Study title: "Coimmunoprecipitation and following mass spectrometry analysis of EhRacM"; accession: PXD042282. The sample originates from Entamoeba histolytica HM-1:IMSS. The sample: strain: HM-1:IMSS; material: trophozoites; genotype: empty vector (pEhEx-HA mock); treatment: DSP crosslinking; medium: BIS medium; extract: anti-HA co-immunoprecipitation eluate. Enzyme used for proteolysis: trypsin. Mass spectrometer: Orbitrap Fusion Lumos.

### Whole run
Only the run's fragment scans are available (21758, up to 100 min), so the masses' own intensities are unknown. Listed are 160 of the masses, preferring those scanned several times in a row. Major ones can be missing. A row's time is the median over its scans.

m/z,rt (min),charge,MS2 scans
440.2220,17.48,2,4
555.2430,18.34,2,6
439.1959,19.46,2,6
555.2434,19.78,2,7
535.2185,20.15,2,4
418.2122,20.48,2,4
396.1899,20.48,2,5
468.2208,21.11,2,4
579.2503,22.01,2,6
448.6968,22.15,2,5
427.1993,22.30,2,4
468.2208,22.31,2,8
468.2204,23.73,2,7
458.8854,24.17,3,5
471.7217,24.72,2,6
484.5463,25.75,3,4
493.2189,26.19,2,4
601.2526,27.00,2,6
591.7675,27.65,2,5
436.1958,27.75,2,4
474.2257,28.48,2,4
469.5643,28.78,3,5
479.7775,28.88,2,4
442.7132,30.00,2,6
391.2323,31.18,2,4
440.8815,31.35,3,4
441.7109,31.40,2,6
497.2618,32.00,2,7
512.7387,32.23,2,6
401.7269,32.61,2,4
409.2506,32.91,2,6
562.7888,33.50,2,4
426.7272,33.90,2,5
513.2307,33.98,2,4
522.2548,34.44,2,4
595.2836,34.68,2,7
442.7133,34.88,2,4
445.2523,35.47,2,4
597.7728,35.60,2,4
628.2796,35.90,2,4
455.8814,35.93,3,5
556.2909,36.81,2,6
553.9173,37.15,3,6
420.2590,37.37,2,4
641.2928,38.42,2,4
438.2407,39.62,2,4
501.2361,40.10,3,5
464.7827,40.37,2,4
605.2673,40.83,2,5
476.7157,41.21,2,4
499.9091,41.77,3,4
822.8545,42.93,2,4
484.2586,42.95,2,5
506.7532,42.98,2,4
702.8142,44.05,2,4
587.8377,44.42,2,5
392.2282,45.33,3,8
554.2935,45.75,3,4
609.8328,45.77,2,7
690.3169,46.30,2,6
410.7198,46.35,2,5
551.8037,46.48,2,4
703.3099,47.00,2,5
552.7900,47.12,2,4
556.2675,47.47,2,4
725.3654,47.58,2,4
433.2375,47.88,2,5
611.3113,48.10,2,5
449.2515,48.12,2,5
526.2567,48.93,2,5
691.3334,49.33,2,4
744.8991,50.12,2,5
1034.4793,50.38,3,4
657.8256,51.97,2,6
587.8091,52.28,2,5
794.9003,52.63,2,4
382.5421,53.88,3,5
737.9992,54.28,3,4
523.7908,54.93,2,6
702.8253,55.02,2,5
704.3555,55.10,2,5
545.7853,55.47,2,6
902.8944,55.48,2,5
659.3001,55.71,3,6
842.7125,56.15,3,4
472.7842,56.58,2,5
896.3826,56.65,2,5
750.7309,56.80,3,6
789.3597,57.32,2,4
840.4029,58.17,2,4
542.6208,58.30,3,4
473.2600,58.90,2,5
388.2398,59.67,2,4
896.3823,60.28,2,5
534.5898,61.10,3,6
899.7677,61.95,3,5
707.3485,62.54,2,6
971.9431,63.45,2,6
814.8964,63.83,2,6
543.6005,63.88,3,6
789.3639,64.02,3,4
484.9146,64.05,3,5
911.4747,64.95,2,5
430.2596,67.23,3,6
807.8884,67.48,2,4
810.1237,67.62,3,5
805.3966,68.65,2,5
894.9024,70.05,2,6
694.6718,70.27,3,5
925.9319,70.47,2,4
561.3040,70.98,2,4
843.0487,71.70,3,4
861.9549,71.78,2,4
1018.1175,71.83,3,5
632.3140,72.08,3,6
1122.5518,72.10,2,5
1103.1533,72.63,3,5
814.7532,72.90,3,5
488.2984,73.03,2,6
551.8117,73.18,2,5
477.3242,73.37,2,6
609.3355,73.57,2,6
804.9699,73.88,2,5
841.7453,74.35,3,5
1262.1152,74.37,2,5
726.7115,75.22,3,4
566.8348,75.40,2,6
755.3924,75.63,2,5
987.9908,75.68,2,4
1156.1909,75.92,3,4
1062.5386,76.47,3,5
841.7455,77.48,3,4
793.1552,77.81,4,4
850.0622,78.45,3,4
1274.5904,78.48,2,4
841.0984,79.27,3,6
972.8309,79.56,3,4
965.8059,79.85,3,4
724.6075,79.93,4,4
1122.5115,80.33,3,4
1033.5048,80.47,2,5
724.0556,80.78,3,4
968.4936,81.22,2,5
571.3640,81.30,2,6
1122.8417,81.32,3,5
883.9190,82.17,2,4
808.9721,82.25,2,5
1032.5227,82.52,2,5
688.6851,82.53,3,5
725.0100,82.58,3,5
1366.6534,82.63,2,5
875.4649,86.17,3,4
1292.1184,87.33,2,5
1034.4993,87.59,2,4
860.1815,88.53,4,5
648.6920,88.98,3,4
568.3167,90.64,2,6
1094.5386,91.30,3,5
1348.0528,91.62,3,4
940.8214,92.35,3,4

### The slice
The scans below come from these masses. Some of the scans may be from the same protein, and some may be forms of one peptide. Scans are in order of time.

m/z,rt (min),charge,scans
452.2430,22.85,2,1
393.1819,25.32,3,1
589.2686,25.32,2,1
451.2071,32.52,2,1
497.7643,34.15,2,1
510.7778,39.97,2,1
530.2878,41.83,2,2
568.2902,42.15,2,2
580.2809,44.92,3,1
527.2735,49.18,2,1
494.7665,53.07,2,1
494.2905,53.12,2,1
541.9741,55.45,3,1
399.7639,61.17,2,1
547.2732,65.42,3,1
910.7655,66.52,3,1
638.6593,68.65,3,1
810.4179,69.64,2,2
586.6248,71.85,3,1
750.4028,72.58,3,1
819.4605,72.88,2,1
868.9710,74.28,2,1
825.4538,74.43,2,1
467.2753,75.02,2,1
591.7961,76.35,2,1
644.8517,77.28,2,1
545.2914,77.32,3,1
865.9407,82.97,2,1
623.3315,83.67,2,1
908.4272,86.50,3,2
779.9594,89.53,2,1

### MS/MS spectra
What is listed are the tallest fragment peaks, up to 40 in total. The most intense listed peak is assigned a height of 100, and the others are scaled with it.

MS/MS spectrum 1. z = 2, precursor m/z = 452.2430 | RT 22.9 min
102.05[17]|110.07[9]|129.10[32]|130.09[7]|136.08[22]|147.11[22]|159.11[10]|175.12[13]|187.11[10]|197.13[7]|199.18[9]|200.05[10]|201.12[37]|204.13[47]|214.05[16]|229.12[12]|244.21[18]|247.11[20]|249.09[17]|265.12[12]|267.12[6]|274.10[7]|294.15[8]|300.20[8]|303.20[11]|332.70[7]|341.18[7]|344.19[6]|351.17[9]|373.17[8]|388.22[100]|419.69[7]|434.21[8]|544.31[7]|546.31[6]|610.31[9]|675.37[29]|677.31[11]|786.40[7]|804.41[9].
Proposed peptide: VESGEVVGK (near certain)
Assignments:
* 102.05 = imm(E)
* 129.10 = y(1)-H2O
* 130.09 = y(1)-NH3
* 147.11 = y(1)
* 187.11 = y(2)-NH3
* 201.12 = a(2)
* 204.13 = y(2)
* 229.12 = b(2)
* 274.10 = int(ESG)
* 303.20 = y(3)
* 373.17 = b(4)
* 675.37 = y(7)
* 786.40 = y(8)-H2O
* 804.41 = y(8)

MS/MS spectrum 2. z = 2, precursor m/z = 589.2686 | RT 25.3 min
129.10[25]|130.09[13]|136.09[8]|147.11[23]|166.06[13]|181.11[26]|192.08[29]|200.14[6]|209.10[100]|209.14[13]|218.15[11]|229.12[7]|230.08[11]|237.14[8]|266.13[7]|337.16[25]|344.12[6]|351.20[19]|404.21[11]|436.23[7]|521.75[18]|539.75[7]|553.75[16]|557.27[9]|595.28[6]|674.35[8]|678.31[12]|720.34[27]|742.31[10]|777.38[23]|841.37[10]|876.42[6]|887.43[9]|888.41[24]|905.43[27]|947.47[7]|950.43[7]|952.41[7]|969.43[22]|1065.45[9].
Proposed peptide: AHQVM(+15.99)EDGFK (near certain)
Assignments:
* 129.10 = y(1)-H2O
* 130.09 = y(1)-NH3
* 147.11 = y(1)
* 181.11 = a(2)
* 209.10 = b(2)
* 266.13 = int(HQ)
* 337.16 = b(3)
* 351.20 = y(3)
* 436.23 = b(4)
* 521.75 = y(9)-CH4SO²⁺
* 553.75 = y(9)²⁺
* 557.27 = parent-CH4SO²⁺
* 595.28 = y(5)
* 678.31 = y(6)-CH4SO
* 742.31 = y(6)
* 777.38 = y(7)-CH4SO
* 841.37 = y(7)
* 905.43 = y(8)-CH4SO
* 952.41 = y(8)-NH3
* 969.43 = y(8)
Apparently also in the isolation window: IDEM(+15.99)NGVGEAK (2+, m/z 589.77): y(2) 218.15, b(2) 229.12, y(4) 404.21, y(7) 674.35, y(9) 950.43, y(10) 1065.45

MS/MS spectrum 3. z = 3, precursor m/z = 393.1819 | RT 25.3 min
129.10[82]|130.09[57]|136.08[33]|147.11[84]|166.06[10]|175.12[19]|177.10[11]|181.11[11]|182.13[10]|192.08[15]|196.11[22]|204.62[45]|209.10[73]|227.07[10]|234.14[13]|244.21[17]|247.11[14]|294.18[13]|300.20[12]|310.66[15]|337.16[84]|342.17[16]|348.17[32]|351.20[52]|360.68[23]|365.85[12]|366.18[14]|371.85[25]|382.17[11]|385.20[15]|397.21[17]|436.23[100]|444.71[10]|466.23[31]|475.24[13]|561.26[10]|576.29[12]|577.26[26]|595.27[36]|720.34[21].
The same neutral mass as scan 2, in a different charge state and at about the same time. Shared peaks include scan 2's b(2), b(3), b(4), y(1), y(3) and y(5).
Proposed peptide: AHQVM(+15.99)EDGFK (near certain)
Assignments:
* 129.10 = y(1)-H2O
* 130.09 = y(1)-NH3
* 147.11 = y(1)
* 181.11 = a(2)
* 209.10 = b(2)
* 294.18 = y(2)
* 337.16 = b(3)
* 351.20 = y(3)
* 371.85 = parent-CH4SO³⁺
* 436.23 = b(4)
* 466.23 = y(4)
* 577.26 = y(5)-H2O
* 595.27 = y(5)

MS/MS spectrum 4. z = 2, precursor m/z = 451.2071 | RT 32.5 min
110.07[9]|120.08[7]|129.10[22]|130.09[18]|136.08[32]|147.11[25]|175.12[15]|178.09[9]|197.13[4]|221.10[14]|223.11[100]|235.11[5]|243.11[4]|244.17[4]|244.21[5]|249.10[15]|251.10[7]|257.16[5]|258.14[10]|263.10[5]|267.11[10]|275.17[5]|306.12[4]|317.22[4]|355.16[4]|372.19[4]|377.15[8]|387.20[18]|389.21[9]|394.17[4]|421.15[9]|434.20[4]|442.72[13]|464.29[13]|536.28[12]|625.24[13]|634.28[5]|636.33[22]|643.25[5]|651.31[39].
Proposed peptide: SYDFNQK (near certain)
Assignments:
* 120.08 = imm(F)
* 129.10 = y(1)-H2O
* 130.09 = y(1)-NH3
* 136.08 = imm(Y)
* 147.11 = y(1)
* 223.11 = a(2)
* 235.11 = int(DF-CO)
* 243.11 = int(NQ)
* 251.10 = b(2)
* 257.16 = y(2)-H2O
* 258.14 = y(2)-NH3
* 263.10 = int(DF)
* 275.17 = y(2)
* 372.19 = y(3)-NH3
* 377.15 = int(DFN)
* 389.21 = y(3)
* 536.28 = y(4)
* 634.28 = y(5)-NH3
* 651.31 = y(5)

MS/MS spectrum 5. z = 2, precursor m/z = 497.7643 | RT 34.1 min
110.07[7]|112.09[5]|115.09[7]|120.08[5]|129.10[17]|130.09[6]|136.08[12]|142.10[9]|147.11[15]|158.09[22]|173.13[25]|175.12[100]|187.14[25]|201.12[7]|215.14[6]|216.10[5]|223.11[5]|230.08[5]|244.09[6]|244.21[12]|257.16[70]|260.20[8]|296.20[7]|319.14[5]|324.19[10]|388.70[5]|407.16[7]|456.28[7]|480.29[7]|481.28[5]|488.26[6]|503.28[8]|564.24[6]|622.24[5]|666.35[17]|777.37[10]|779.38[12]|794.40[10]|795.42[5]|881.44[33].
Proposed peptide: LSQYNEIK (near certain)
Assignments:
* 129.10 = y(1)-H2O
* 130.09 = y(1)-NH3
* 136.08 = imm(Y)
* 147.11 = y(1)
* 173.13 = a(2)
* 201.12 = b(2)
* 260.20 = y(2)
* 388.70 = y(6)-H2O²⁺
* 407.16 = int(YNE)
* 503.28 = y(4)
* 666.35 = y(5)
* 777.37 = y(6)-NH3
* 794.40 = y(6)
* 881.44 = y(7)

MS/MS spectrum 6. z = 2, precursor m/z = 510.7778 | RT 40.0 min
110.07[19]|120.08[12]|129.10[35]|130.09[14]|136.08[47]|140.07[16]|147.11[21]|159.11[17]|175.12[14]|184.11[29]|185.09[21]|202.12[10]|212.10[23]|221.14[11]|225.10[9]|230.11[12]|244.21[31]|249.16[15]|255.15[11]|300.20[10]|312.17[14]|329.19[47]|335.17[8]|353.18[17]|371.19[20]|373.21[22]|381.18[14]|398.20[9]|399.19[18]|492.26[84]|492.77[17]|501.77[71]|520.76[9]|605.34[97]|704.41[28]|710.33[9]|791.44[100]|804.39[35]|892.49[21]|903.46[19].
Proposed peptide: QTSVLYGPR (near certain)
Assignments:
* 136.08 = imm(Y)
* 175.12 = y(1)
* 202.12 = a(2)
* 212.10 = b(2)-H2O
* 230.11 = b(2)
* 255.15 = y(2)-NH3
* 312.17 = y(3)-NH3
* 329.19 = y(3)
* 398.20 = b(4)-H2O
* 399.19 = b(4)-NH3
* 492.26 = y(4)
* 501.77 = parent-H2O²⁺
* 605.34 = y(5)
* 704.41 = y(6)
* 791.44 = y(7)
* 892.49 = y(8)

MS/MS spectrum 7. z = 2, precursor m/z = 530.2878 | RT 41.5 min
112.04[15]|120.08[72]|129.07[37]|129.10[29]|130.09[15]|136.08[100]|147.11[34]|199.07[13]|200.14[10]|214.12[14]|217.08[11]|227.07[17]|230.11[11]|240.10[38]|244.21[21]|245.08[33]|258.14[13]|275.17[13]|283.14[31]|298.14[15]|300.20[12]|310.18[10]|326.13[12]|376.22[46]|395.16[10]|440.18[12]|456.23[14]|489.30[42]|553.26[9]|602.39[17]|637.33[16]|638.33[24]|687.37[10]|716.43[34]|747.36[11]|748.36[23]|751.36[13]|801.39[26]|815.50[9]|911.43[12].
Proposed peptide: EDVNIITQK (near certain)
Assignments:
* 129.10 = y(1)-H2O
* 130.09 = y(1)-NH3
* 147.11 = y(1)
* 217.08 = a(2)
* 227.07 = b(2)-H2O
* 245.08 = b(2)
* 258.14 = y(2)-NH3
* 275.17 = y(2)
* 326.13 = b(3)-H2O
* 376.22 = y(3)
* 440.18 = b(4)-H2O
* 489.30 = y(4)
* 553.26 = b(5)-H2O
* 602.39 = y(5)
* 716.43 = y(6)
* 815.50 = y(7)

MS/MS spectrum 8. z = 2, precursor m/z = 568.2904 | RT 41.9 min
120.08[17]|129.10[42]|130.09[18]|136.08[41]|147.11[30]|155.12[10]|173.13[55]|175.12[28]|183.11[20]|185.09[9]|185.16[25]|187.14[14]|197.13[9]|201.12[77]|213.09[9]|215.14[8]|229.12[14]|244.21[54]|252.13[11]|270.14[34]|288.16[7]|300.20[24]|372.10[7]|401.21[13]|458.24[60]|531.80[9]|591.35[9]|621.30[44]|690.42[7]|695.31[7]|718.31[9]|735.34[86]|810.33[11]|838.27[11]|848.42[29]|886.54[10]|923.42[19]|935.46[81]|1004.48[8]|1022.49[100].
Proposed peptide: ISSLNYGPER (near certain)
Assignments:
* 136.08 = imm(Y)
* 173.13 = a(2)
* 175.12 = y(1)
* 183.11 = b(2)-H2O
* 201.12 = b(2)
* 270.14 = b(3)-H2O
* 288.16 = b(3)
* 401.21 = y(3)
* 458.24 = y(4)
* 621.30 = y(5)
* 718.31 = y(6)-NH3
* 735.34 = y(6)
* 848.42 = y(7)
* 935.46 = y(8)
* 1004.48 = y(9)-H2O
* 1022.49 = y(9)

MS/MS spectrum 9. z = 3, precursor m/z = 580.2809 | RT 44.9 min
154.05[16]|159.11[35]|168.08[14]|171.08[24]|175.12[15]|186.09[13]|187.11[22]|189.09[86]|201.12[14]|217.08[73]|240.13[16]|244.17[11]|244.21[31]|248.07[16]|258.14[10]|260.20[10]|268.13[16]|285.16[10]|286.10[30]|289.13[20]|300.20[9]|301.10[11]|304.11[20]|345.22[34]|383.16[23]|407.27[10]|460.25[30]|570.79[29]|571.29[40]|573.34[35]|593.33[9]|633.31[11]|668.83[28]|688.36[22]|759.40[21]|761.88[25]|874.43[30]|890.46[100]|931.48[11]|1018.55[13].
Proposed peptide: SESVASC(+57.02)KPAEGEFLK (near certain)
Assignments:
* 159.11 = int(SV-CO)
* 187.11 = int(SV)
* 189.09 = a(2)
* 217.08 = b(2)
* 240.13 = int(SVA-H2O)
* 248.07 = int(SC(+57.02))
* 258.14 = int(SVA)
* 260.20 = y(2)
* 286.10 = b(3)-H2O
* 289.13 = int(C(+57.02)K)
* 304.11 = b(3)
* 407.27 = y(3)
* 593.33 = y(5)
* 633.31 = y(11)²⁺
* 668.83 = y(12)²⁺
* 761.88 = y(14)²⁺
* 890.46 = y(8)
* 1018.55 = y(9)

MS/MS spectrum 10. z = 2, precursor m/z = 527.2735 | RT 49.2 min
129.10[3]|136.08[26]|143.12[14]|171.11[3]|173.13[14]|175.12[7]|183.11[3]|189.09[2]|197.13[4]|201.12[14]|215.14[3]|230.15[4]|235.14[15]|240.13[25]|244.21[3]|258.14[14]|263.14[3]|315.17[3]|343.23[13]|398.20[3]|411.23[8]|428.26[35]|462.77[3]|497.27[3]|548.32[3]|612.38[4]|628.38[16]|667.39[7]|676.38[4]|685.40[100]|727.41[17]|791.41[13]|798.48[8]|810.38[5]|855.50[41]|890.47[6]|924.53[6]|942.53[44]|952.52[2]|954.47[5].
Proposed peptide: VYDQLM(+15.99)IR (very likely)
Assignments:
* 136.08 = imm(Y)
* 175.12 = y(1)
* 235.14 = a(2)
* 263.14 = b(2)
* 548.32 = y(4)
* 612.38 = y(5)-CH4SO
* 676.38 = y(5)
* 727.41 = y(6)-CH4SO
* 791.41 = y(6)
* 890.47 = y(7)-CH4SO
* 954.47 = y(7)

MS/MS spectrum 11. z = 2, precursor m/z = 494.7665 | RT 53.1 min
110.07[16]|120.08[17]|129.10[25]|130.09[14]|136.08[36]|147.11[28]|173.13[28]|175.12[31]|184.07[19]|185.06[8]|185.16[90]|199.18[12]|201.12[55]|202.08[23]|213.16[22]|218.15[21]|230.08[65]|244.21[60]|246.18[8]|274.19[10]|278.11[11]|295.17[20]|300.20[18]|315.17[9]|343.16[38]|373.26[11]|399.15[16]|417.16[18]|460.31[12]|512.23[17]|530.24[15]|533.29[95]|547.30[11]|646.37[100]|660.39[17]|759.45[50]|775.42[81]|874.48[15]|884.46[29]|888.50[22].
Proposed peptide: NDLIC(+57.02)VVR (near certain)
Assignments:
* 175.12 = y(1)
* 202.08 = a(2)
* 230.08 = b(2)
* 274.19 = y(2)
* 315.17 = a(3)
* 343.16 = b(3)
* 373.26 = y(3)
* 533.29 = y(4)
* 646.37 = y(5)
* 759.45 = y(6)
* 874.48 = y(7)
Apparently also in the isolation window: VLDAETLVK (2+, m/z 494.29): y(1) 147.11, b(2) 213.16, y(2) 246.18, y(4) 460.31, y(6) 660.39, y(7) 775.42, y(8) 888.50

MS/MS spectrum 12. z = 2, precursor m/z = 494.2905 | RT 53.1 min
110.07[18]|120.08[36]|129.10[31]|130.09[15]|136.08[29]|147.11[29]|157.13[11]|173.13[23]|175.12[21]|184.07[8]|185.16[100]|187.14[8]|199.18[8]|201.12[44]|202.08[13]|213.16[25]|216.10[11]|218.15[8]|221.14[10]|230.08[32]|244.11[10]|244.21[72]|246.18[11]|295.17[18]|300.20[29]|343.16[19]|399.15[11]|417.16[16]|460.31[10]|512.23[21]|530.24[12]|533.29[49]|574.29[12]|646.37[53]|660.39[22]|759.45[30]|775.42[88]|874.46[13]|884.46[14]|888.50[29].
Proposed peptide: VLDAETLVK (near certain)
Assignments:
* 129.10 = y(1)-H2O
* 130.09 = y(1)-NH3
* 147.11 = y(1)
* 185.16 = a(2)
* 213.16 = b(2)
* 246.18 = y(2)
* 417.16 = int(DAET)
* 460.31 = y(4)
* 660.39 = y(6)
* 775.42 = y(7)
* 888.50 = y(8)

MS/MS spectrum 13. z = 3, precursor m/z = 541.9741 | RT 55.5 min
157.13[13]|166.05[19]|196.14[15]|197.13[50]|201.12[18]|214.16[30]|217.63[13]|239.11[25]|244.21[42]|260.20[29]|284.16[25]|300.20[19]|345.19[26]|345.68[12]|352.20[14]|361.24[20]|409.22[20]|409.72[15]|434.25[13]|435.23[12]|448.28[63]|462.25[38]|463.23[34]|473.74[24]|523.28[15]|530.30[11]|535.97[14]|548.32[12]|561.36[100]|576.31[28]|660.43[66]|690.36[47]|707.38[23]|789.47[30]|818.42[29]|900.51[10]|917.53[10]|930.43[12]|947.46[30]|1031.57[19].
Proposed peptide: QITHINQEVLSTIK (near certain)
Assignments:
* 201.12 = int(LS)
* 214.16 = a(2)
* 239.11 = int(TH)
* 260.20 = y(2)
* 345.19 = b(6)-H2O²⁺
* 345.68 = b(6)-NH3²⁺
* 352.20 = int(ITH)
* 361.24 = y(3)
* 409.22 = b(7)-H2O²⁺
* 409.72 = b(7)-NH3²⁺
* 448.28 = y(4)
* 462.25 = b(4)-H2O
* 463.23 = b(4)-NH3
* 473.74 = b(8)-H2O²⁺
* 523.28 = b(9)-H2O²⁺
* 535.97 = parent-H2O³⁺
* 561.36 = y(5)
* 576.31 = b(5)-NH3
* 660.43 = y(6)
* 690.36 = b(6)-NH3
* 707.38 = b(6)
* 789.47 = y(7)
* 818.42 = b(7)-NH3
* 900.51 = y(8)-NH3
* 917.53 = y(8)
* 947.46 = b(8)-NH3
* 1031.57 = y(9)

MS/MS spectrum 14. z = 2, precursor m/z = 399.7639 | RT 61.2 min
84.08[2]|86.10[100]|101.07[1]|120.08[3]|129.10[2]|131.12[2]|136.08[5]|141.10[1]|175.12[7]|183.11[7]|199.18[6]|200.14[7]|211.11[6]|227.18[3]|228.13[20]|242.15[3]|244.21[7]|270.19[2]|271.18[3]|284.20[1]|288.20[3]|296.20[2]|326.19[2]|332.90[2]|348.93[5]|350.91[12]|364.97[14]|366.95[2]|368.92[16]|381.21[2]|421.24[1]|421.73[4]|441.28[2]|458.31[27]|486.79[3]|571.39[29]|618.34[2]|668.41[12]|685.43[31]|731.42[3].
Proposed peptide: INIGLLR (near certain)
Assignments:
* 86.10 = imm(L/I)
* 175.12 = y(1)
* 199.18 = int(LL-CO)
* 200.14 = a(2)
* 211.11 = b(2)-NH3
* 227.18 = int(LL)
* 228.13 = b(2)
* 270.19 = y(2)-H2O
* 271.18 = y(2)-NH3
* 284.20 = int(IGL)
* 288.20 = y(2)
* 381.21 = b(4)-NH3
* 441.28 = y(4)-NH3
* 458.31 = y(4)
* 571.39 = y(5)
* 668.41 = y(6)-NH3
* 685.43 = y(6)

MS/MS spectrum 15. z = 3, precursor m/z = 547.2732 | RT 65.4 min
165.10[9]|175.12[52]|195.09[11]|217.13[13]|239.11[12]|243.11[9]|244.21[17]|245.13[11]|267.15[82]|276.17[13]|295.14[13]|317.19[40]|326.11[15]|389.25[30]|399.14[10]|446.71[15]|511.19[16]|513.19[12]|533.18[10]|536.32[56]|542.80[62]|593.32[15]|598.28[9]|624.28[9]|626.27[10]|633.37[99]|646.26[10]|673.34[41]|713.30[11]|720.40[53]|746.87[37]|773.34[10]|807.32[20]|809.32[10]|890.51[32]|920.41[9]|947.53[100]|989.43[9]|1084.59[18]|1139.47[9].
Proposed peptide: FFC(+57.02)THGGISPFLTR (near certain)
Assignments:
* 175.12 = y(1)
* 195.09 = int(HG)
* 217.13 = int(PF-CO)
* 239.11 = int(TH)
* 245.13 = int(PF)
* 267.15 = a(2)
* 276.17 = y(2)
* 295.14 = b(2)
* 317.19 = y(5)²⁺
* 389.25 = y(3)
* 399.14 = int(C(+57.02)TH)
* 536.32 = y(4)
* 542.80 = y(10)²⁺
* 593.32 = y(11)²⁺
* 633.37 = y(5)
* 673.34 = y(12)²⁺
* 720.40 = y(6)
* 746.87 = y(13)²⁺
* 807.32 = b(7)
* 890.51 = y(8)
* 920.41 = b(8)
* 947.53 = y(9)
* 989.43 = b(9)-H2O
* 1084.59 = y(10)

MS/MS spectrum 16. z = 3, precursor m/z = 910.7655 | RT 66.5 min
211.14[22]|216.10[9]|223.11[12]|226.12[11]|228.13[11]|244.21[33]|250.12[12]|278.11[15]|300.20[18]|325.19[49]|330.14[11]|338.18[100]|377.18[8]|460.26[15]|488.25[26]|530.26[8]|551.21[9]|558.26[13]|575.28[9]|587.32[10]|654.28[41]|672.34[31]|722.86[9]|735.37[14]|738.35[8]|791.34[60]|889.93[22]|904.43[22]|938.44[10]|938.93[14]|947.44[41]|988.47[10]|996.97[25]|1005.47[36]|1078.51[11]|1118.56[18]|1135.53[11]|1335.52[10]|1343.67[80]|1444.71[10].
Proposed peptide: YSPLNYVN(+0.98)GYNTPQLTIHGGSDYR (near certain)
Assignments:
* 211.14 = int(PL)
* 216.10 = int(NT)
* 223.11 = a(2)
* 226.12 = int(PQ)
* 228.13 = int(LN)
* 250.12 = int(NY-CO)
* 278.11 = int(NY)
* 325.19 = int(PLN)
* 330.14 = b(3)-H2O
* 338.18 = y(2)
* 377.18 = int(NYV)
* 488.25 = int(PLNY)
* 558.26 = b(5)-NH3
* 575.28 = b(5)
* 587.32 = int(PLNYV)
* 654.28 = y(6)
* 672.34 = y(12)²⁺
* 722.86 = y(13)²⁺
* 738.35 = b(6)
* 791.34 = y(7)
* 889.93 = y(16)²⁺
* 904.43 = y(8)
* 938.44 = y(17)-H2O²⁺
* 938.93 = y(17)-NH3²⁺
* 947.44 = y(17)²⁺
* 996.97 = y(18)²⁺
* 1005.47 = y(9)
* 1078.51 = y(19)²⁺
* 1118.56 = y(10)
* 1135.53 = y(20)²⁺
* 1343.67 = y(12)
* 1444.71 = y(13)

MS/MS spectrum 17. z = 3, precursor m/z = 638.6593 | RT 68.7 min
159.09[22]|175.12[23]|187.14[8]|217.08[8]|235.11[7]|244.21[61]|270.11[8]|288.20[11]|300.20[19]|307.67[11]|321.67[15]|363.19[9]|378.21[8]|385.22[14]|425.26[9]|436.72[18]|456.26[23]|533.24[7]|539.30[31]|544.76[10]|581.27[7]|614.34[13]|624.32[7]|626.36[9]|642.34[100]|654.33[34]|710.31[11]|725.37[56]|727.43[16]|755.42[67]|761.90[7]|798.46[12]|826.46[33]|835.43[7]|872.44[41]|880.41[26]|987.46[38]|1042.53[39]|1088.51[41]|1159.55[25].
Proposed peptide: RLDAWLATDFADNHLR (near certain)
Assignments:
* 159.09 = imm(W)
* 175.12 = y(1)
* 217.08 = int(TD)
* 288.20 = y(2)
* 321.67 = b(5)²⁺
* 363.19 = y(6)²⁺
* 378.21 = b(6)²⁺
* 385.22 = b(3)
* 425.26 = y(3)
* 436.72 = y(7)²⁺
* 456.26 = b(4)
* 539.30 = y(4)
* 544.76 = y(9)²⁺
* 614.34 = a(5)
* 642.34 = b(5)
* 654.33 = y(5)
* 725.37 = y(6)
* 727.43 = a(6)
* 755.42 = b(6)
* 798.46 = a(7)
* 826.46 = b(7)
* 872.44 = y(7)
* 987.46 = y(8)
* 1042.53 = b(9)
* 1088.51 = y(9)
* 1159.55 = y(10)

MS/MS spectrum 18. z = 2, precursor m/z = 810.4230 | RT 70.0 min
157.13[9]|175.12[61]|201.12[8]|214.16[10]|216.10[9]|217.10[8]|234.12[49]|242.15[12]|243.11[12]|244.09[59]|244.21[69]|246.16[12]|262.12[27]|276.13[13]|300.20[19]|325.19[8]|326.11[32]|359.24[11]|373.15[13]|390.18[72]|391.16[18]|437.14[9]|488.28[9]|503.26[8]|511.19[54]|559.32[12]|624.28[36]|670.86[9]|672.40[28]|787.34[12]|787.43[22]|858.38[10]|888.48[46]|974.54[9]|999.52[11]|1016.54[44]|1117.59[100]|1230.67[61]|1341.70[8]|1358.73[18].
Proposed peptide: NFQLTQTDLAEIAR (near certain)
Assignments:
* 175.12 = y(1)
* 214.16 = int(QL-CO)
* 234.12 = a(2)
* 242.15 = int(QL)
* 246.16 = y(2)
* 262.12 = b(2)
* 276.13 = int(FQ)
* 359.24 = y(3)
* 373.15 = b(3)-NH3
* 390.18 = b(3)
* 488.28 = y(4)
* 503.26 = b(4)
* 559.32 = y(5)
* 670.86 = y(12)-H2O²⁺
* 672.40 = y(6)
* 787.43 = y(7)
* 888.48 = y(8)
* 999.52 = y(9)-NH3
* 1016.54 = y(9)
* 1117.59 = y(10)
* 1230.67 = y(11)
* 1341.70 = y(12)-NH3
* 1358.73 = y(12)

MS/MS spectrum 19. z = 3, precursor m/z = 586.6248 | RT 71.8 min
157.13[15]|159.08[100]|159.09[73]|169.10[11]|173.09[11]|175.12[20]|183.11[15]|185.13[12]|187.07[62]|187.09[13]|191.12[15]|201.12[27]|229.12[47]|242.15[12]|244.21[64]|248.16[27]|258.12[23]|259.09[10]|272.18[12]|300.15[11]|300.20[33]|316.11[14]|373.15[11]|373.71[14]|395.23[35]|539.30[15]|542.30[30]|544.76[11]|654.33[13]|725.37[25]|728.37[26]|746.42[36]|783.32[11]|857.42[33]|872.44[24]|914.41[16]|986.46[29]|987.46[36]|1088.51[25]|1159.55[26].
Against scan 17, this peptide measures about 156.10 Da lighter. Shared peaks include scan 17's y(4), y(5), y(6), y(7), y(8), y(9), y(9)²⁺ and y(10). Moved by the same mass: scan 17's b(3) to 229.12 (b(2) here), b(4) to 300.15 (b(3) here).
Proposed peptide: LDAWLATDFADNHLR (near certain)
Assignments:
* 159.09 = imm(W)
* 175.12 = y(1)
* 201.12 = a(2)
* 229.12 = b(2)
* 300.15 = b(3)
* 373.15 = int(DAW)
* 539.30 = y(4)
* 544.76 = y(9)²⁺
* 654.33 = y(5)
* 725.37 = y(6)
* 872.44 = y(7)
* 987.46 = y(8)
* 1088.51 = y(9)
* 1159.55 = y(10)

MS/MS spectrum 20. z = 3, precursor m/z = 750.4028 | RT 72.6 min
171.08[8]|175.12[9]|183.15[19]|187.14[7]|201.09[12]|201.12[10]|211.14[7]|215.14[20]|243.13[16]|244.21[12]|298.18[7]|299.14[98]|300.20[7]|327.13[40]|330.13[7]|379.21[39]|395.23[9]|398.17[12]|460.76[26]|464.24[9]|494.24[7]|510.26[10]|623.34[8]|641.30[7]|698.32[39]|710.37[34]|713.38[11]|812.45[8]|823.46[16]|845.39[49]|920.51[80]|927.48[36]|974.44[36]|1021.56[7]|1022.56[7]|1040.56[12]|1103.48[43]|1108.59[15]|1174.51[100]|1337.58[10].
Proposed peptide: IENDKIVDITSTPISIDTFK (near certain)
Assignments:
* 215.14 = a(2)
* 243.13 = b(2)
* 298.18 = int(PIS)
* 395.23 = y(3)
* 460.76 = y(8)²⁺
* 464.24 = b(8)²⁺
* 510.26 = y(4)
* 623.34 = y(5)
* 710.37 = y(6)
* 713.38 = b(6)
* 812.45 = b(7)
* 823.46 = y(7)
* 920.51 = y(8)
* 927.48 = b(8)
* 1021.56 = y(9)
* 1022.56 = b(9)-H2O
* 1040.56 = b(9)
* 1108.59 = y(10)
Apparently also in the isolation window: YYAEEFGFDGFR (2+, m/z 750.83): y(1) 175.12, b(2) 327.13, y(3) 379.21, b(3) 398.17, y(4) 494.24, y(5) 641.30, y(6) 698.32, y(7) 845.39, y(8) 974.44, y(9) 1103.48, y(10) 1174.51, y(11) 1337.58

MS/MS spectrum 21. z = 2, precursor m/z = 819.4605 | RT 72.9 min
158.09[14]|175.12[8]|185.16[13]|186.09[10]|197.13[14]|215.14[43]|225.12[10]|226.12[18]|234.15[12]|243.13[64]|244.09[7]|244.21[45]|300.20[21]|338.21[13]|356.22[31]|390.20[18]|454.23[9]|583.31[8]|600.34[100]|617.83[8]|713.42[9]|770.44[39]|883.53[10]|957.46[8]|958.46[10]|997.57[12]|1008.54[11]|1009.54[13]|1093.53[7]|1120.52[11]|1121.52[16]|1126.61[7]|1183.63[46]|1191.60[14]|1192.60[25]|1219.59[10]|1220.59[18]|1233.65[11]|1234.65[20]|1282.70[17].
Proposed peptide: ELLVGENIGLPINEK (near certain)
Assignments:
* 215.14 = a(2)
* 225.12 = b(2)-H2O
* 243.13 = b(2)
* 244.09 = int(EN)
* 338.21 = b(3)-H2O
* 356.22 = b(3)
* 390.20 = y(3)
* 454.23 = int(PINE)
* 583.31 = y(5)-NH3
* 600.34 = y(5)
* 713.42 = y(6)
* 770.44 = y(7)
* 883.53 = y(8)
* 997.57 = y(9)
* 1126.61 = y(10)
* 1183.63 = y(11)
* 1282.70 = y(12)
Apparently also in the isolation window: NASGTRPC(+57.02)LYVPQSAFENLISK (3+, m/z 818.08): b(2) 186.09, y(2) 234.15, b(9) 957.46, y(9) 1008.54, b(10) 1120.52, b(11) 1219.59, y(11) 1233.65

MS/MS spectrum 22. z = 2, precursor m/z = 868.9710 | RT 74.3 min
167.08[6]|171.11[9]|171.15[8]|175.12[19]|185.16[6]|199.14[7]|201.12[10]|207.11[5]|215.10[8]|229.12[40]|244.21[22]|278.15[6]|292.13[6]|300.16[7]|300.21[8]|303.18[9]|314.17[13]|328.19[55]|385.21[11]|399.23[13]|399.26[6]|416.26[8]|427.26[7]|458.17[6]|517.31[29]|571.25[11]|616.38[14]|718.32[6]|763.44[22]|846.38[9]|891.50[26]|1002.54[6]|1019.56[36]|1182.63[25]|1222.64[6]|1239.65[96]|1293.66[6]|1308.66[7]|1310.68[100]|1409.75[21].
Proposed peptide: IDVVAGYQQFVTLQR (near certain)
Assignments:
* 171.11 = int(VA)
* 171.15 = int(VV-CO)
* 175.12 = y(1)
* 199.14 = int(VV)
* 201.12 = a(2)
* 215.10 = int(DV)
* 229.12 = b(2)
* 292.13 = int(YQ)
* 303.18 = y(2)
* 314.17 = int(DVV)
* 328.19 = b(3)
* 385.21 = int(DVVA)
* 399.26 = a(4)
* 416.26 = y(3)
* 427.26 = b(4)
* 517.31 = y(4)
* 616.38 = y(5)
* 763.44 = y(6)
* 891.50 = y(7)
* 1002.54 = y(8)-NH3
* 1019.56 = y(8)
* 1182.63 = y(9)
* 1239.65 = y(10)
* 1293.66 = y(11)-NH3
* 1310.68 = y(11)
* 1409.75 = y(12)

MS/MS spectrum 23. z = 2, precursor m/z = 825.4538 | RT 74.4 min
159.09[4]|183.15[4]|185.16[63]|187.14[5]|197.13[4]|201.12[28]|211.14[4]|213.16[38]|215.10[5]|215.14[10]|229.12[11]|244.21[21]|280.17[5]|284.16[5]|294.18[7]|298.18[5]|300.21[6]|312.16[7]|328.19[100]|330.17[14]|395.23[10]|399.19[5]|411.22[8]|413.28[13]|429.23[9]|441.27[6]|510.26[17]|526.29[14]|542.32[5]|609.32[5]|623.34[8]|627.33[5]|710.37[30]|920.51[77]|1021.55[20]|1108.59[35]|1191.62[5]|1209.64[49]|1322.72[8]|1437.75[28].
Relative to scan 20, the neutral mass is about 599.29 Da lighter. The peaks in common include scan 20's y(3), y(4), y(5), y(6), y(8), y(9) and y(10). Shifted by that mass: that scan's b(7) to 213.16 (b(2) here), b(8) to 328.19 (b(3) here), b(9) to 441.27 (b(4) here).
Proposed peptide: IVDITSTPISIDTFK (near certain)
Assignments:
* 183.15 = int(PI-CO)
* 185.16 = a(2)
* 187.14 = int(IT-CO)
* 197.13 = int(IT-H2O)
* 201.12 = int(IS)
* 211.14 = int(PI)
* 213.16 = b(2)
* 215.10 = int(VD)
* 215.14 = int(IT)
* 229.12 = int(DI)
* 280.17 = int(PIS-H2O)
* 294.18 = y(2)
* 298.18 = int(PIS)
* 312.16 = int(DIT-H2O)
* 328.19 = b(3)
* 330.17 = int(DIT)
* 395.23 = y(3)
* 413.28 = a(4)
* 429.23 = int(VDIT)
* 441.27 = b(4)
* 510.26 = y(4)
* 526.29 = int(PISID)
* 542.32 = b(5)
* 623.34 = y(5)
* 627.33 = int(PISIDT)
* 710.37 = y(6)
* 920.51 = y(8)
* 1021.55 = y(9)
* 1108.59 = y(10)
* 1191.62 = y(11)-H2O
* 1209.64 = y(11)
* 1322.72 = y(12)
* 1437.75 = y(13)

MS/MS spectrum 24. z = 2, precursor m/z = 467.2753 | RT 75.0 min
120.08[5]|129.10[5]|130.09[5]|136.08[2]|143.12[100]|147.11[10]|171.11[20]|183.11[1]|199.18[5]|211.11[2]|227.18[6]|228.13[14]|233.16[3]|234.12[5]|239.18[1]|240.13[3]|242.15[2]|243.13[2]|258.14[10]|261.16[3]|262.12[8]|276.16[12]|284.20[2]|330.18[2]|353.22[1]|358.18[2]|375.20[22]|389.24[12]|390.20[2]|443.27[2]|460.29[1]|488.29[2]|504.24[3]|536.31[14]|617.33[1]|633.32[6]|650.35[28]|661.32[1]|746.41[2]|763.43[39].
Proposed peptide: GLLNFLEK (near certain)
Assignments:
* 120.08 = imm(F)
* 129.10 = y(1)-H2O
* 130.09 = y(1)-NH3
* 143.12 = a(2)
* 147.11 = y(1)
* 171.11 = b(2)
* 199.18 = int(LL-CO)
* 227.18 = int(LL)
* 228.13 = int(LN)
* 233.16 = int(FL-CO)
* 234.12 = int(NF-CO)
* 243.13 = int(LE)
* 258.14 = y(2)-H2O
* 261.16 = int(FL)
* 262.12 = int(NF)
* 276.16 = y(2)
* 284.20 = b(3)
* 375.20 = int(LNF)
* 389.24 = y(3)
* 390.20 = int(FLE)
* 488.29 = int(LLNF)
* 504.24 = int(NFLE)
* 536.31 = y(4)
* 633.32 = y(5)-NH3
* 650.35 = y(5)
* 746.41 = y(6)-NH3
* 763.43 = y(6)

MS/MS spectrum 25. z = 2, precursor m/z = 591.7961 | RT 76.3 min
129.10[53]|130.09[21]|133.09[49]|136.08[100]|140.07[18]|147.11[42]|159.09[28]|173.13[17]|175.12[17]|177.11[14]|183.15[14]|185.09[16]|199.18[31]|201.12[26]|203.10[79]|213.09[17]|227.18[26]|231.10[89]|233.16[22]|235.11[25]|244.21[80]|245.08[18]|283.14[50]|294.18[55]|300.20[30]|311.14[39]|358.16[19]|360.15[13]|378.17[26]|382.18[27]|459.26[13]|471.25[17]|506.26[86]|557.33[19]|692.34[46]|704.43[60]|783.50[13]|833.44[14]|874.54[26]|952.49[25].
Proposed peptide: TEFIWPDFK (near certain)
Assignments:
* 129.10 = y(1)-H2O
* 130.09 = y(1)-NH3
* 147.11 = y(1)
* 159.09 = imm(W)
* 203.10 = a(2)
* 213.09 = b(2)-H2O
* 231.10 = b(2)
* 294.18 = y(2)
* 360.15 = b(3)-H2O
* 378.17 = b(3)
* 506.26 = y(4)
* 692.34 = y(5)
* 952.49 = y(7)

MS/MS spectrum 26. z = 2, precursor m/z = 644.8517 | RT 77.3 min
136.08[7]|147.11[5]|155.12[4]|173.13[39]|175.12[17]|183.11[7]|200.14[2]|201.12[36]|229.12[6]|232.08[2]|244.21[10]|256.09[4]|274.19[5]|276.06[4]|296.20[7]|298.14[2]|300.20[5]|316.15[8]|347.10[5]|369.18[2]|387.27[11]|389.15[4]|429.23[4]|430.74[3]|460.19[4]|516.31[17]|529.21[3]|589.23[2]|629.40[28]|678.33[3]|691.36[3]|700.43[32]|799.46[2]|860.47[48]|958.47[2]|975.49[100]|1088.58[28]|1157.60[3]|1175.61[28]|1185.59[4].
Proposed peptide: LSIDC(+57.02)ALELVR (near certain)
Assignments:
* 173.13 = a(2)
* 175.12 = y(1)
* 183.11 = b(2)-H2O
* 201.12 = b(2)
* 229.12 = int(ID)
* 232.08 = int(C(+57.02)A)
* 274.19 = y(2)
* 276.06 = int(DC(+57.02))
* 296.20 = b(3)-H2O
* 298.14 = int(SID-H2O)
* 316.15 = int(SID)
* 347.10 = int(DC(+57.02)A)
* 387.27 = y(3)
* 389.15 = int(IDC(+57.02))
* 429.23 = b(4)
* 430.74 = y(7)²⁺
* 460.19 = int(IDC(+57.02)A)
* 516.31 = y(4)
* 629.40 = y(5)
* 700.43 = y(6)
* 860.47 = y(7)
* 958.47 = y(8)-NH3
* 975.49 = y(8)
* 1088.58 = y(9)
* 1157.60 = y(10)-H2O
* 1175.61 = y(10)

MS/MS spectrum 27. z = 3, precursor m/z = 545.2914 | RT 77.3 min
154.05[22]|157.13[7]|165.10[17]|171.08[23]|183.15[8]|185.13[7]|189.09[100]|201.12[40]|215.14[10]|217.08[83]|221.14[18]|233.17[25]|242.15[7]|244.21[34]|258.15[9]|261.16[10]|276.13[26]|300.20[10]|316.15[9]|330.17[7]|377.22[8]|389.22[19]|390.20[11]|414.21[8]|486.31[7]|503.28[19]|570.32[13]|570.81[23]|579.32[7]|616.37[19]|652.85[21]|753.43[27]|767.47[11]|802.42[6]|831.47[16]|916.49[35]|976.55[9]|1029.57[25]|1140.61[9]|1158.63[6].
Proposed peptide: SELFQLYHLLNEK (near certain)
Assignments:
* 189.09 = a(2)
* 217.08 = b(2)
* 233.17 = int(LF-CO)
* 242.15 = int(QL)
* 258.15 = y(2)-H2O
* 261.16 = int(LF)
* 276.13 = int(FQ)
* 330.17 = b(3)
* 377.22 = y(6)²⁺
* 389.22 = int(LFQ)
* 390.20 = y(3)
* 414.21 = int(LYH)
* 503.28 = y(4)
* 570.32 = y(9)-H2O²⁺
* 570.81 = y(9)-NH3²⁺
* 579.32 = y(9)²⁺
* 616.37 = y(5)
* 652.85 = y(10)²⁺
* 753.43 = y(6)
* 916.49 = y(7)
* 1029.57 = y(8)
* 1140.61 = y(9)-NH3

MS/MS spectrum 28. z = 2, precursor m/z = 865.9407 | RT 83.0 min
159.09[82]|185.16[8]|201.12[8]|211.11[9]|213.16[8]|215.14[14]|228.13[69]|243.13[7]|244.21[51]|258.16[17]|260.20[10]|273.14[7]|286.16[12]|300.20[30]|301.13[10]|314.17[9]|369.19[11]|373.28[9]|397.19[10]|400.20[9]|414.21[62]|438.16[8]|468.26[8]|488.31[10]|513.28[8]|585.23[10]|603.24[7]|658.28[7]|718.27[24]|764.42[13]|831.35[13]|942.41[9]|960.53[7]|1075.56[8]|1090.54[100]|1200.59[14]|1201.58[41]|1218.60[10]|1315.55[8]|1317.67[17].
Proposed peptide: LNWVQPNDFEDILK (near certain)
Assignments:
* 159.09 = imm(W)
* 211.11 = b(2)-NH3
* 228.13 = b(2)
* 258.16 = int(WV-CO)
* 260.20 = y(2)
* 273.14 = int(NW-CO)
* 286.16 = int(WV)
* 301.13 = int(NW)
* 373.28 = y(3)
* 397.19 = b(3)-NH3
* 400.20 = int(NWV)
* 414.21 = b(3)
* 488.31 = y(4)
* 513.28 = b(4)
* 603.24 = int(PNDFE)
* 718.27 = int(PNDFED)
* 764.42 = y(6)
* 1090.54 = y(9)
* 1200.59 = y(10)-H2O
* 1201.58 = y(10)-NH3
* 1218.60 = y(10)
* 1317.67 = y(11)

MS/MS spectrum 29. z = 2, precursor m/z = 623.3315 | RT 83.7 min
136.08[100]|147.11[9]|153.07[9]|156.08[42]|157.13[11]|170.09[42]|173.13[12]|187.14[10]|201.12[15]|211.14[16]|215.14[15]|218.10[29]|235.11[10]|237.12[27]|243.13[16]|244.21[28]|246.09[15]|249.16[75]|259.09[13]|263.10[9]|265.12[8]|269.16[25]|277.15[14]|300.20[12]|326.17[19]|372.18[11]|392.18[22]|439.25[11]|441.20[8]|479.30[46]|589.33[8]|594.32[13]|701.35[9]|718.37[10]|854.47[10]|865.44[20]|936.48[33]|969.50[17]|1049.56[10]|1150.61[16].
Proposed peptide: LYDFIDPLIH (near certain)
Assignments:
* 136.08 = imm(Y)
* 156.08 = y(1)
* 211.14 = int(PL)
* 235.11 = int(DF-CO)
* 249.16 = a(2)
* 263.10 = int(DF)
* 269.16 = y(2)
* 277.15 = b(2)
* 326.17 = int(IDP)
* 392.18 = b(3)
* 439.25 = int(IDPL)
* 479.30 = y(4)
* 594.32 = y(5)
* 854.47 = y(7)
* 969.50 = y(8)

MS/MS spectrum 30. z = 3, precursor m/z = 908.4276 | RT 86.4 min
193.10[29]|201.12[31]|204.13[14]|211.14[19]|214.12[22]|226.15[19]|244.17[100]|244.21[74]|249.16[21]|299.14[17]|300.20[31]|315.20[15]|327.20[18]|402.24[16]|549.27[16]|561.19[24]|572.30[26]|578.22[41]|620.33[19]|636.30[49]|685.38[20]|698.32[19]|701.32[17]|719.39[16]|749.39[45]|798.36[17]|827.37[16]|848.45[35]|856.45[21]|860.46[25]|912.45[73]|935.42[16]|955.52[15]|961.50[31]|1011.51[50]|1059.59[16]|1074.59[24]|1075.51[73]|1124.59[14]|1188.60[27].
Proposed peptide: GYDNQPLFNNDGSLLYYLSM(+15.99)SAPK (very likely)
Assignments:
* 193.10 = a(2)
* 201.12 = int(SL)
* 211.14 = int(PL)
* 226.15 = y(2)-H2O
* 244.17 = y(2)
* 315.20 = y(3)
* 402.24 = y(4)
* 549.27 = y(5)
* 561.19 = b(5)-NH3
* 572.30 = y(6)-CH4SO
* 578.22 = b(5)
* 636.30 = y(6)
* 685.38 = y(7)-CH4SO
* 701.32 = int(PLFNND)
* 749.39 = y(7)
* 848.45 = y(8)-CH4SO
* 912.45 = y(8)
* 935.42 = b(8)
* 1011.51 = y(9)-CH4SO
* 1075.51 = y(9)
* 1124.59 = y(10)-CH4SO
* 1188.60 = y(10)
Apparently also in the isolation window: DAFGVAHIYATFNDTFVHVTDISGK (3+, m/z 909.11): y(2) 204.13, y(6) 620.33, b(7) 698.32, y(7) 719.39, y(8) 856.45, y(9) 955.52

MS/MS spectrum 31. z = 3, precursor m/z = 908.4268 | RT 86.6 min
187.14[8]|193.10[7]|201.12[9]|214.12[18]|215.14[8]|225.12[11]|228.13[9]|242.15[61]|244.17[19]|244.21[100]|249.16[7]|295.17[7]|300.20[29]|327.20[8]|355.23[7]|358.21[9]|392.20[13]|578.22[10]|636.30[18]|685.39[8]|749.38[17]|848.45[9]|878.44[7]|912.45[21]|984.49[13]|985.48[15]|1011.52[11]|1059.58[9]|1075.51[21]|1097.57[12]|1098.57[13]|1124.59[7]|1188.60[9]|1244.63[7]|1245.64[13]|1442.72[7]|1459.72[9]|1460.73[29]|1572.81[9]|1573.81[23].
The same precursor as scan 30 and at about the same time. Recurring here: that scan's b(5), y(2), y(6), y(7), y(8), y(9) and y(10).
Proposed peptide: GYDNQPLFNNDGSLLYYLSM(+15.99)SAPK (very likely)
Assignments:
* 193.10 = a(2)
* 244.17 = y(2)
* 578.22 = b(5)
* 636.30 = y(6)
* 685.39 = y(7)-CH4SO
* 749.38 = y(7)
* 848.45 = y(8)-CH4SO
* 912.45 = y(8)
* 1011.52 = y(9)-CH4SO
* 1075.51 = y(9)
* 1124.59 = y(10)-CH4SO
* 1188.60 = y(10)

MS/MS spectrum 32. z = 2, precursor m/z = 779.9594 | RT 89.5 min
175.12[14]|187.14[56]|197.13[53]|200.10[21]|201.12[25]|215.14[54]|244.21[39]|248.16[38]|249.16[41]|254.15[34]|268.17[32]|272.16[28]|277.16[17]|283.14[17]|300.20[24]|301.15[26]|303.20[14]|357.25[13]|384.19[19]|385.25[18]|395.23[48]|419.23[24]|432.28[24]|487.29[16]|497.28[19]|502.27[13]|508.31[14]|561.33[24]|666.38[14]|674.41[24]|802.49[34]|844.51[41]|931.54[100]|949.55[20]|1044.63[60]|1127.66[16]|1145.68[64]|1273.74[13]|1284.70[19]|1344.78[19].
Proposed peptide: ITAQTLSGLIEALTK (near certain)
Assignments:
* 187.14 = a(2)
* 197.13 = b(2)-H2O
* 200.10 = int(AQ)
* 201.12 = int(LS)
* 215.14 = b(2)
* 248.16 = y(2)
* 268.17 = b(3)-H2O
* 283.14 = int(TAQ-H2O)
* 301.15 = int(TAQ)
* 385.25 = y(7)-H2O²⁺
* 432.28 = y(4)
* 497.28 = b(5)-H2O
* 561.33 = y(5)
* 674.41 = y(6)
* 844.51 = y(8)
* 931.54 = y(9)
* 1044.63 = y(10)
* 1127.66 = y(11)-H2O
* 1145.68 = y(11)
* 1273.74 = y(12)
* 1344.78 = y(13)

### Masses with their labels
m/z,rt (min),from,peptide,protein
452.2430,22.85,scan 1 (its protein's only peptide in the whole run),VESGEVVGK,D-aminoacyl-tRNA deacylase (C4LYZ9) (rests on one peptide)
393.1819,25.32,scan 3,AHQVM(+15.99)EDGFK,Serine/threonine-protein phosphatase (C4LWV7)
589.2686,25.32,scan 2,AHQVM(+15.99)EDGFK,Serine/threonine-protein phosphatase (C4LWV7)
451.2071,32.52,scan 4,SYDFNQK,"Dipeptidyl-peptidase, putative (A0A8U0WPM9)"
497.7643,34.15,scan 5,LSQYNEIK,Serine/threonine-protein phosphatase (C4LWV7)
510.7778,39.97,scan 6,QTSVLYGPR,Serine/threonine-protein phosphatase (C4LWV7)
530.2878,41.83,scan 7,EDVNIITQK,"Dipeptidyl-peptidase, putative (A0A8U0WPM9)"
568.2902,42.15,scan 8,ISSLNYGPER,C2 domain-containing protein (C4M3U4)
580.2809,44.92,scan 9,SESVASC(+57.02)KPAEGEFLK,Serine/threonine-protein phosphatase (C4LWV7)
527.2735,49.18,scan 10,VYDQLM(+15.99)IR,"Dipeptidyl-peptidase, putative (A0A8U0WPM9)"
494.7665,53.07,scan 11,NDLIC(+57.02)VVR,Serine/threonine-protein phosphatase (C4LWV7)
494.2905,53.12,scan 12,VLDAETLVK,"Dipeptidyl-peptidase, putative (A0A8U0WPM9)"
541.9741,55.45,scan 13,QITHINQEVLSTIK,"Dipeptidyl-peptidase, putative (A0A8U0WPM9)"
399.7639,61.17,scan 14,INIGLLR,Serine/threonine-protein phosphatase (C4LWV7)
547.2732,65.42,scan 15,FFC(+57.02)THGGISPFLTR,Serine/threonine-protein phosphatase (C4LWV7)
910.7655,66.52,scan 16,YSPLNYVN(+0.98)GYNTPQLTIHGGSDYR,"Dipeptidyl-peptidase, putative (A0A8U0WPM9)"
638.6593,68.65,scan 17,RLDAWLATDFADNHLR,Serine/threonine-protein phosphatase (C4LWV7)
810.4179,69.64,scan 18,NFQLTQTDLAEIAR,AMP deaminase (C4M4W7)
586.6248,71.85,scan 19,LDAWLATDFADNHLR,Serine/threonine-protein phosphatase (C4LWV7)
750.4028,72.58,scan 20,IENDKIVDITSTPISIDTFK,"Dipeptidyl-peptidase, putative (A0A8U0WPM9)"
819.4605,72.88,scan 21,ELLVGENIGLPINEK,Lecithin:cholesterol acyltransferase domain-containing protein (C4M2A9)
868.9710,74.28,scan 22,IDVVAGYQQFVTLQR,"Dipeptidyl-peptidase, putative (A0A8U0WPM9)"
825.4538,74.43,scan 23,IVDITSTPISIDTFK,"Dipeptidyl-peptidase, putative (A0A8U0WPM9)"
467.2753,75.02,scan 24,GLLNFLEK,Serine/threonine-protein phosphatase (C4LWV7)
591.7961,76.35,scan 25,TEFIWPDFK,C2 domain-containing protein (C4M3U4)
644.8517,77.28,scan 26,LSIDC(+57.02)ALELVR,Serine/threonine-protein phosphatase (C4LWV7)
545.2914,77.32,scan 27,SELFQLYHLLNEK,AMP deaminase (C4M4W7)
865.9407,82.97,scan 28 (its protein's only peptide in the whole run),LNWVQPNDFEDILK,Uncharacterized protein (C4M5C0) (rests on one peptide)
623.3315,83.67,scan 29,LYDFIDPLIH,Lecithin:cholesterol acyltransferase domain-containing protein (C4M2A9)
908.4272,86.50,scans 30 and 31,GYDNQPLFNNDGSLLYYLSM(+15.99)SAPK,"Dipeptidyl-peptidase, putative (A0A8U0WPM9)"
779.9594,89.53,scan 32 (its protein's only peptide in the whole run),ITAQTLSGLIEALTK,SH2-protein kinase domain containing protein (C4M7B9) (rests on one peptide)

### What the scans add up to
- Scans 2, 3, 5, 6, 9, 11, 14, 15, 17, 19, 24 and 26: 11 peptides of Serine/threonine-protein phosphatase (EHI_199120, C4LWV7). These scans cover residues 30-45, 83-89, 98-108, 242-263 and 296-346 of its 525 residues.
- Scans 4, 7, 10, 12, 13, 16, 20, 22, 23, 30 and 31: 10 peptides of Dipeptidyl-peptidase, putative (EHI_136440, A0A8U0WPM9). These scans cover residues 17-25, 99-118, 157-164, 258-281, 291-297, 346-354, 390-403 and 586-624 of its 665 residues.
- Scans 8 and 25: 2 peptides of C2 domain-containing protein (EHI_163640, C4M3U4). These scans cover residues 179-188 and 373-381 of its 431 residues.
- Scans 18 and 27: 2 peptides of AMP deaminase (EHI_029100, C4M4W7). These scans cover residues 768-780 and 1175-1188 of its 1261 residues.
- Scans 21 and 29: 2 peptides of Lecithin:cholesterol acyltransferase domain-containing protein (EHI_136400, C4M2A9). These scans cover residues 222-236 and 385-394 of its 394 residues.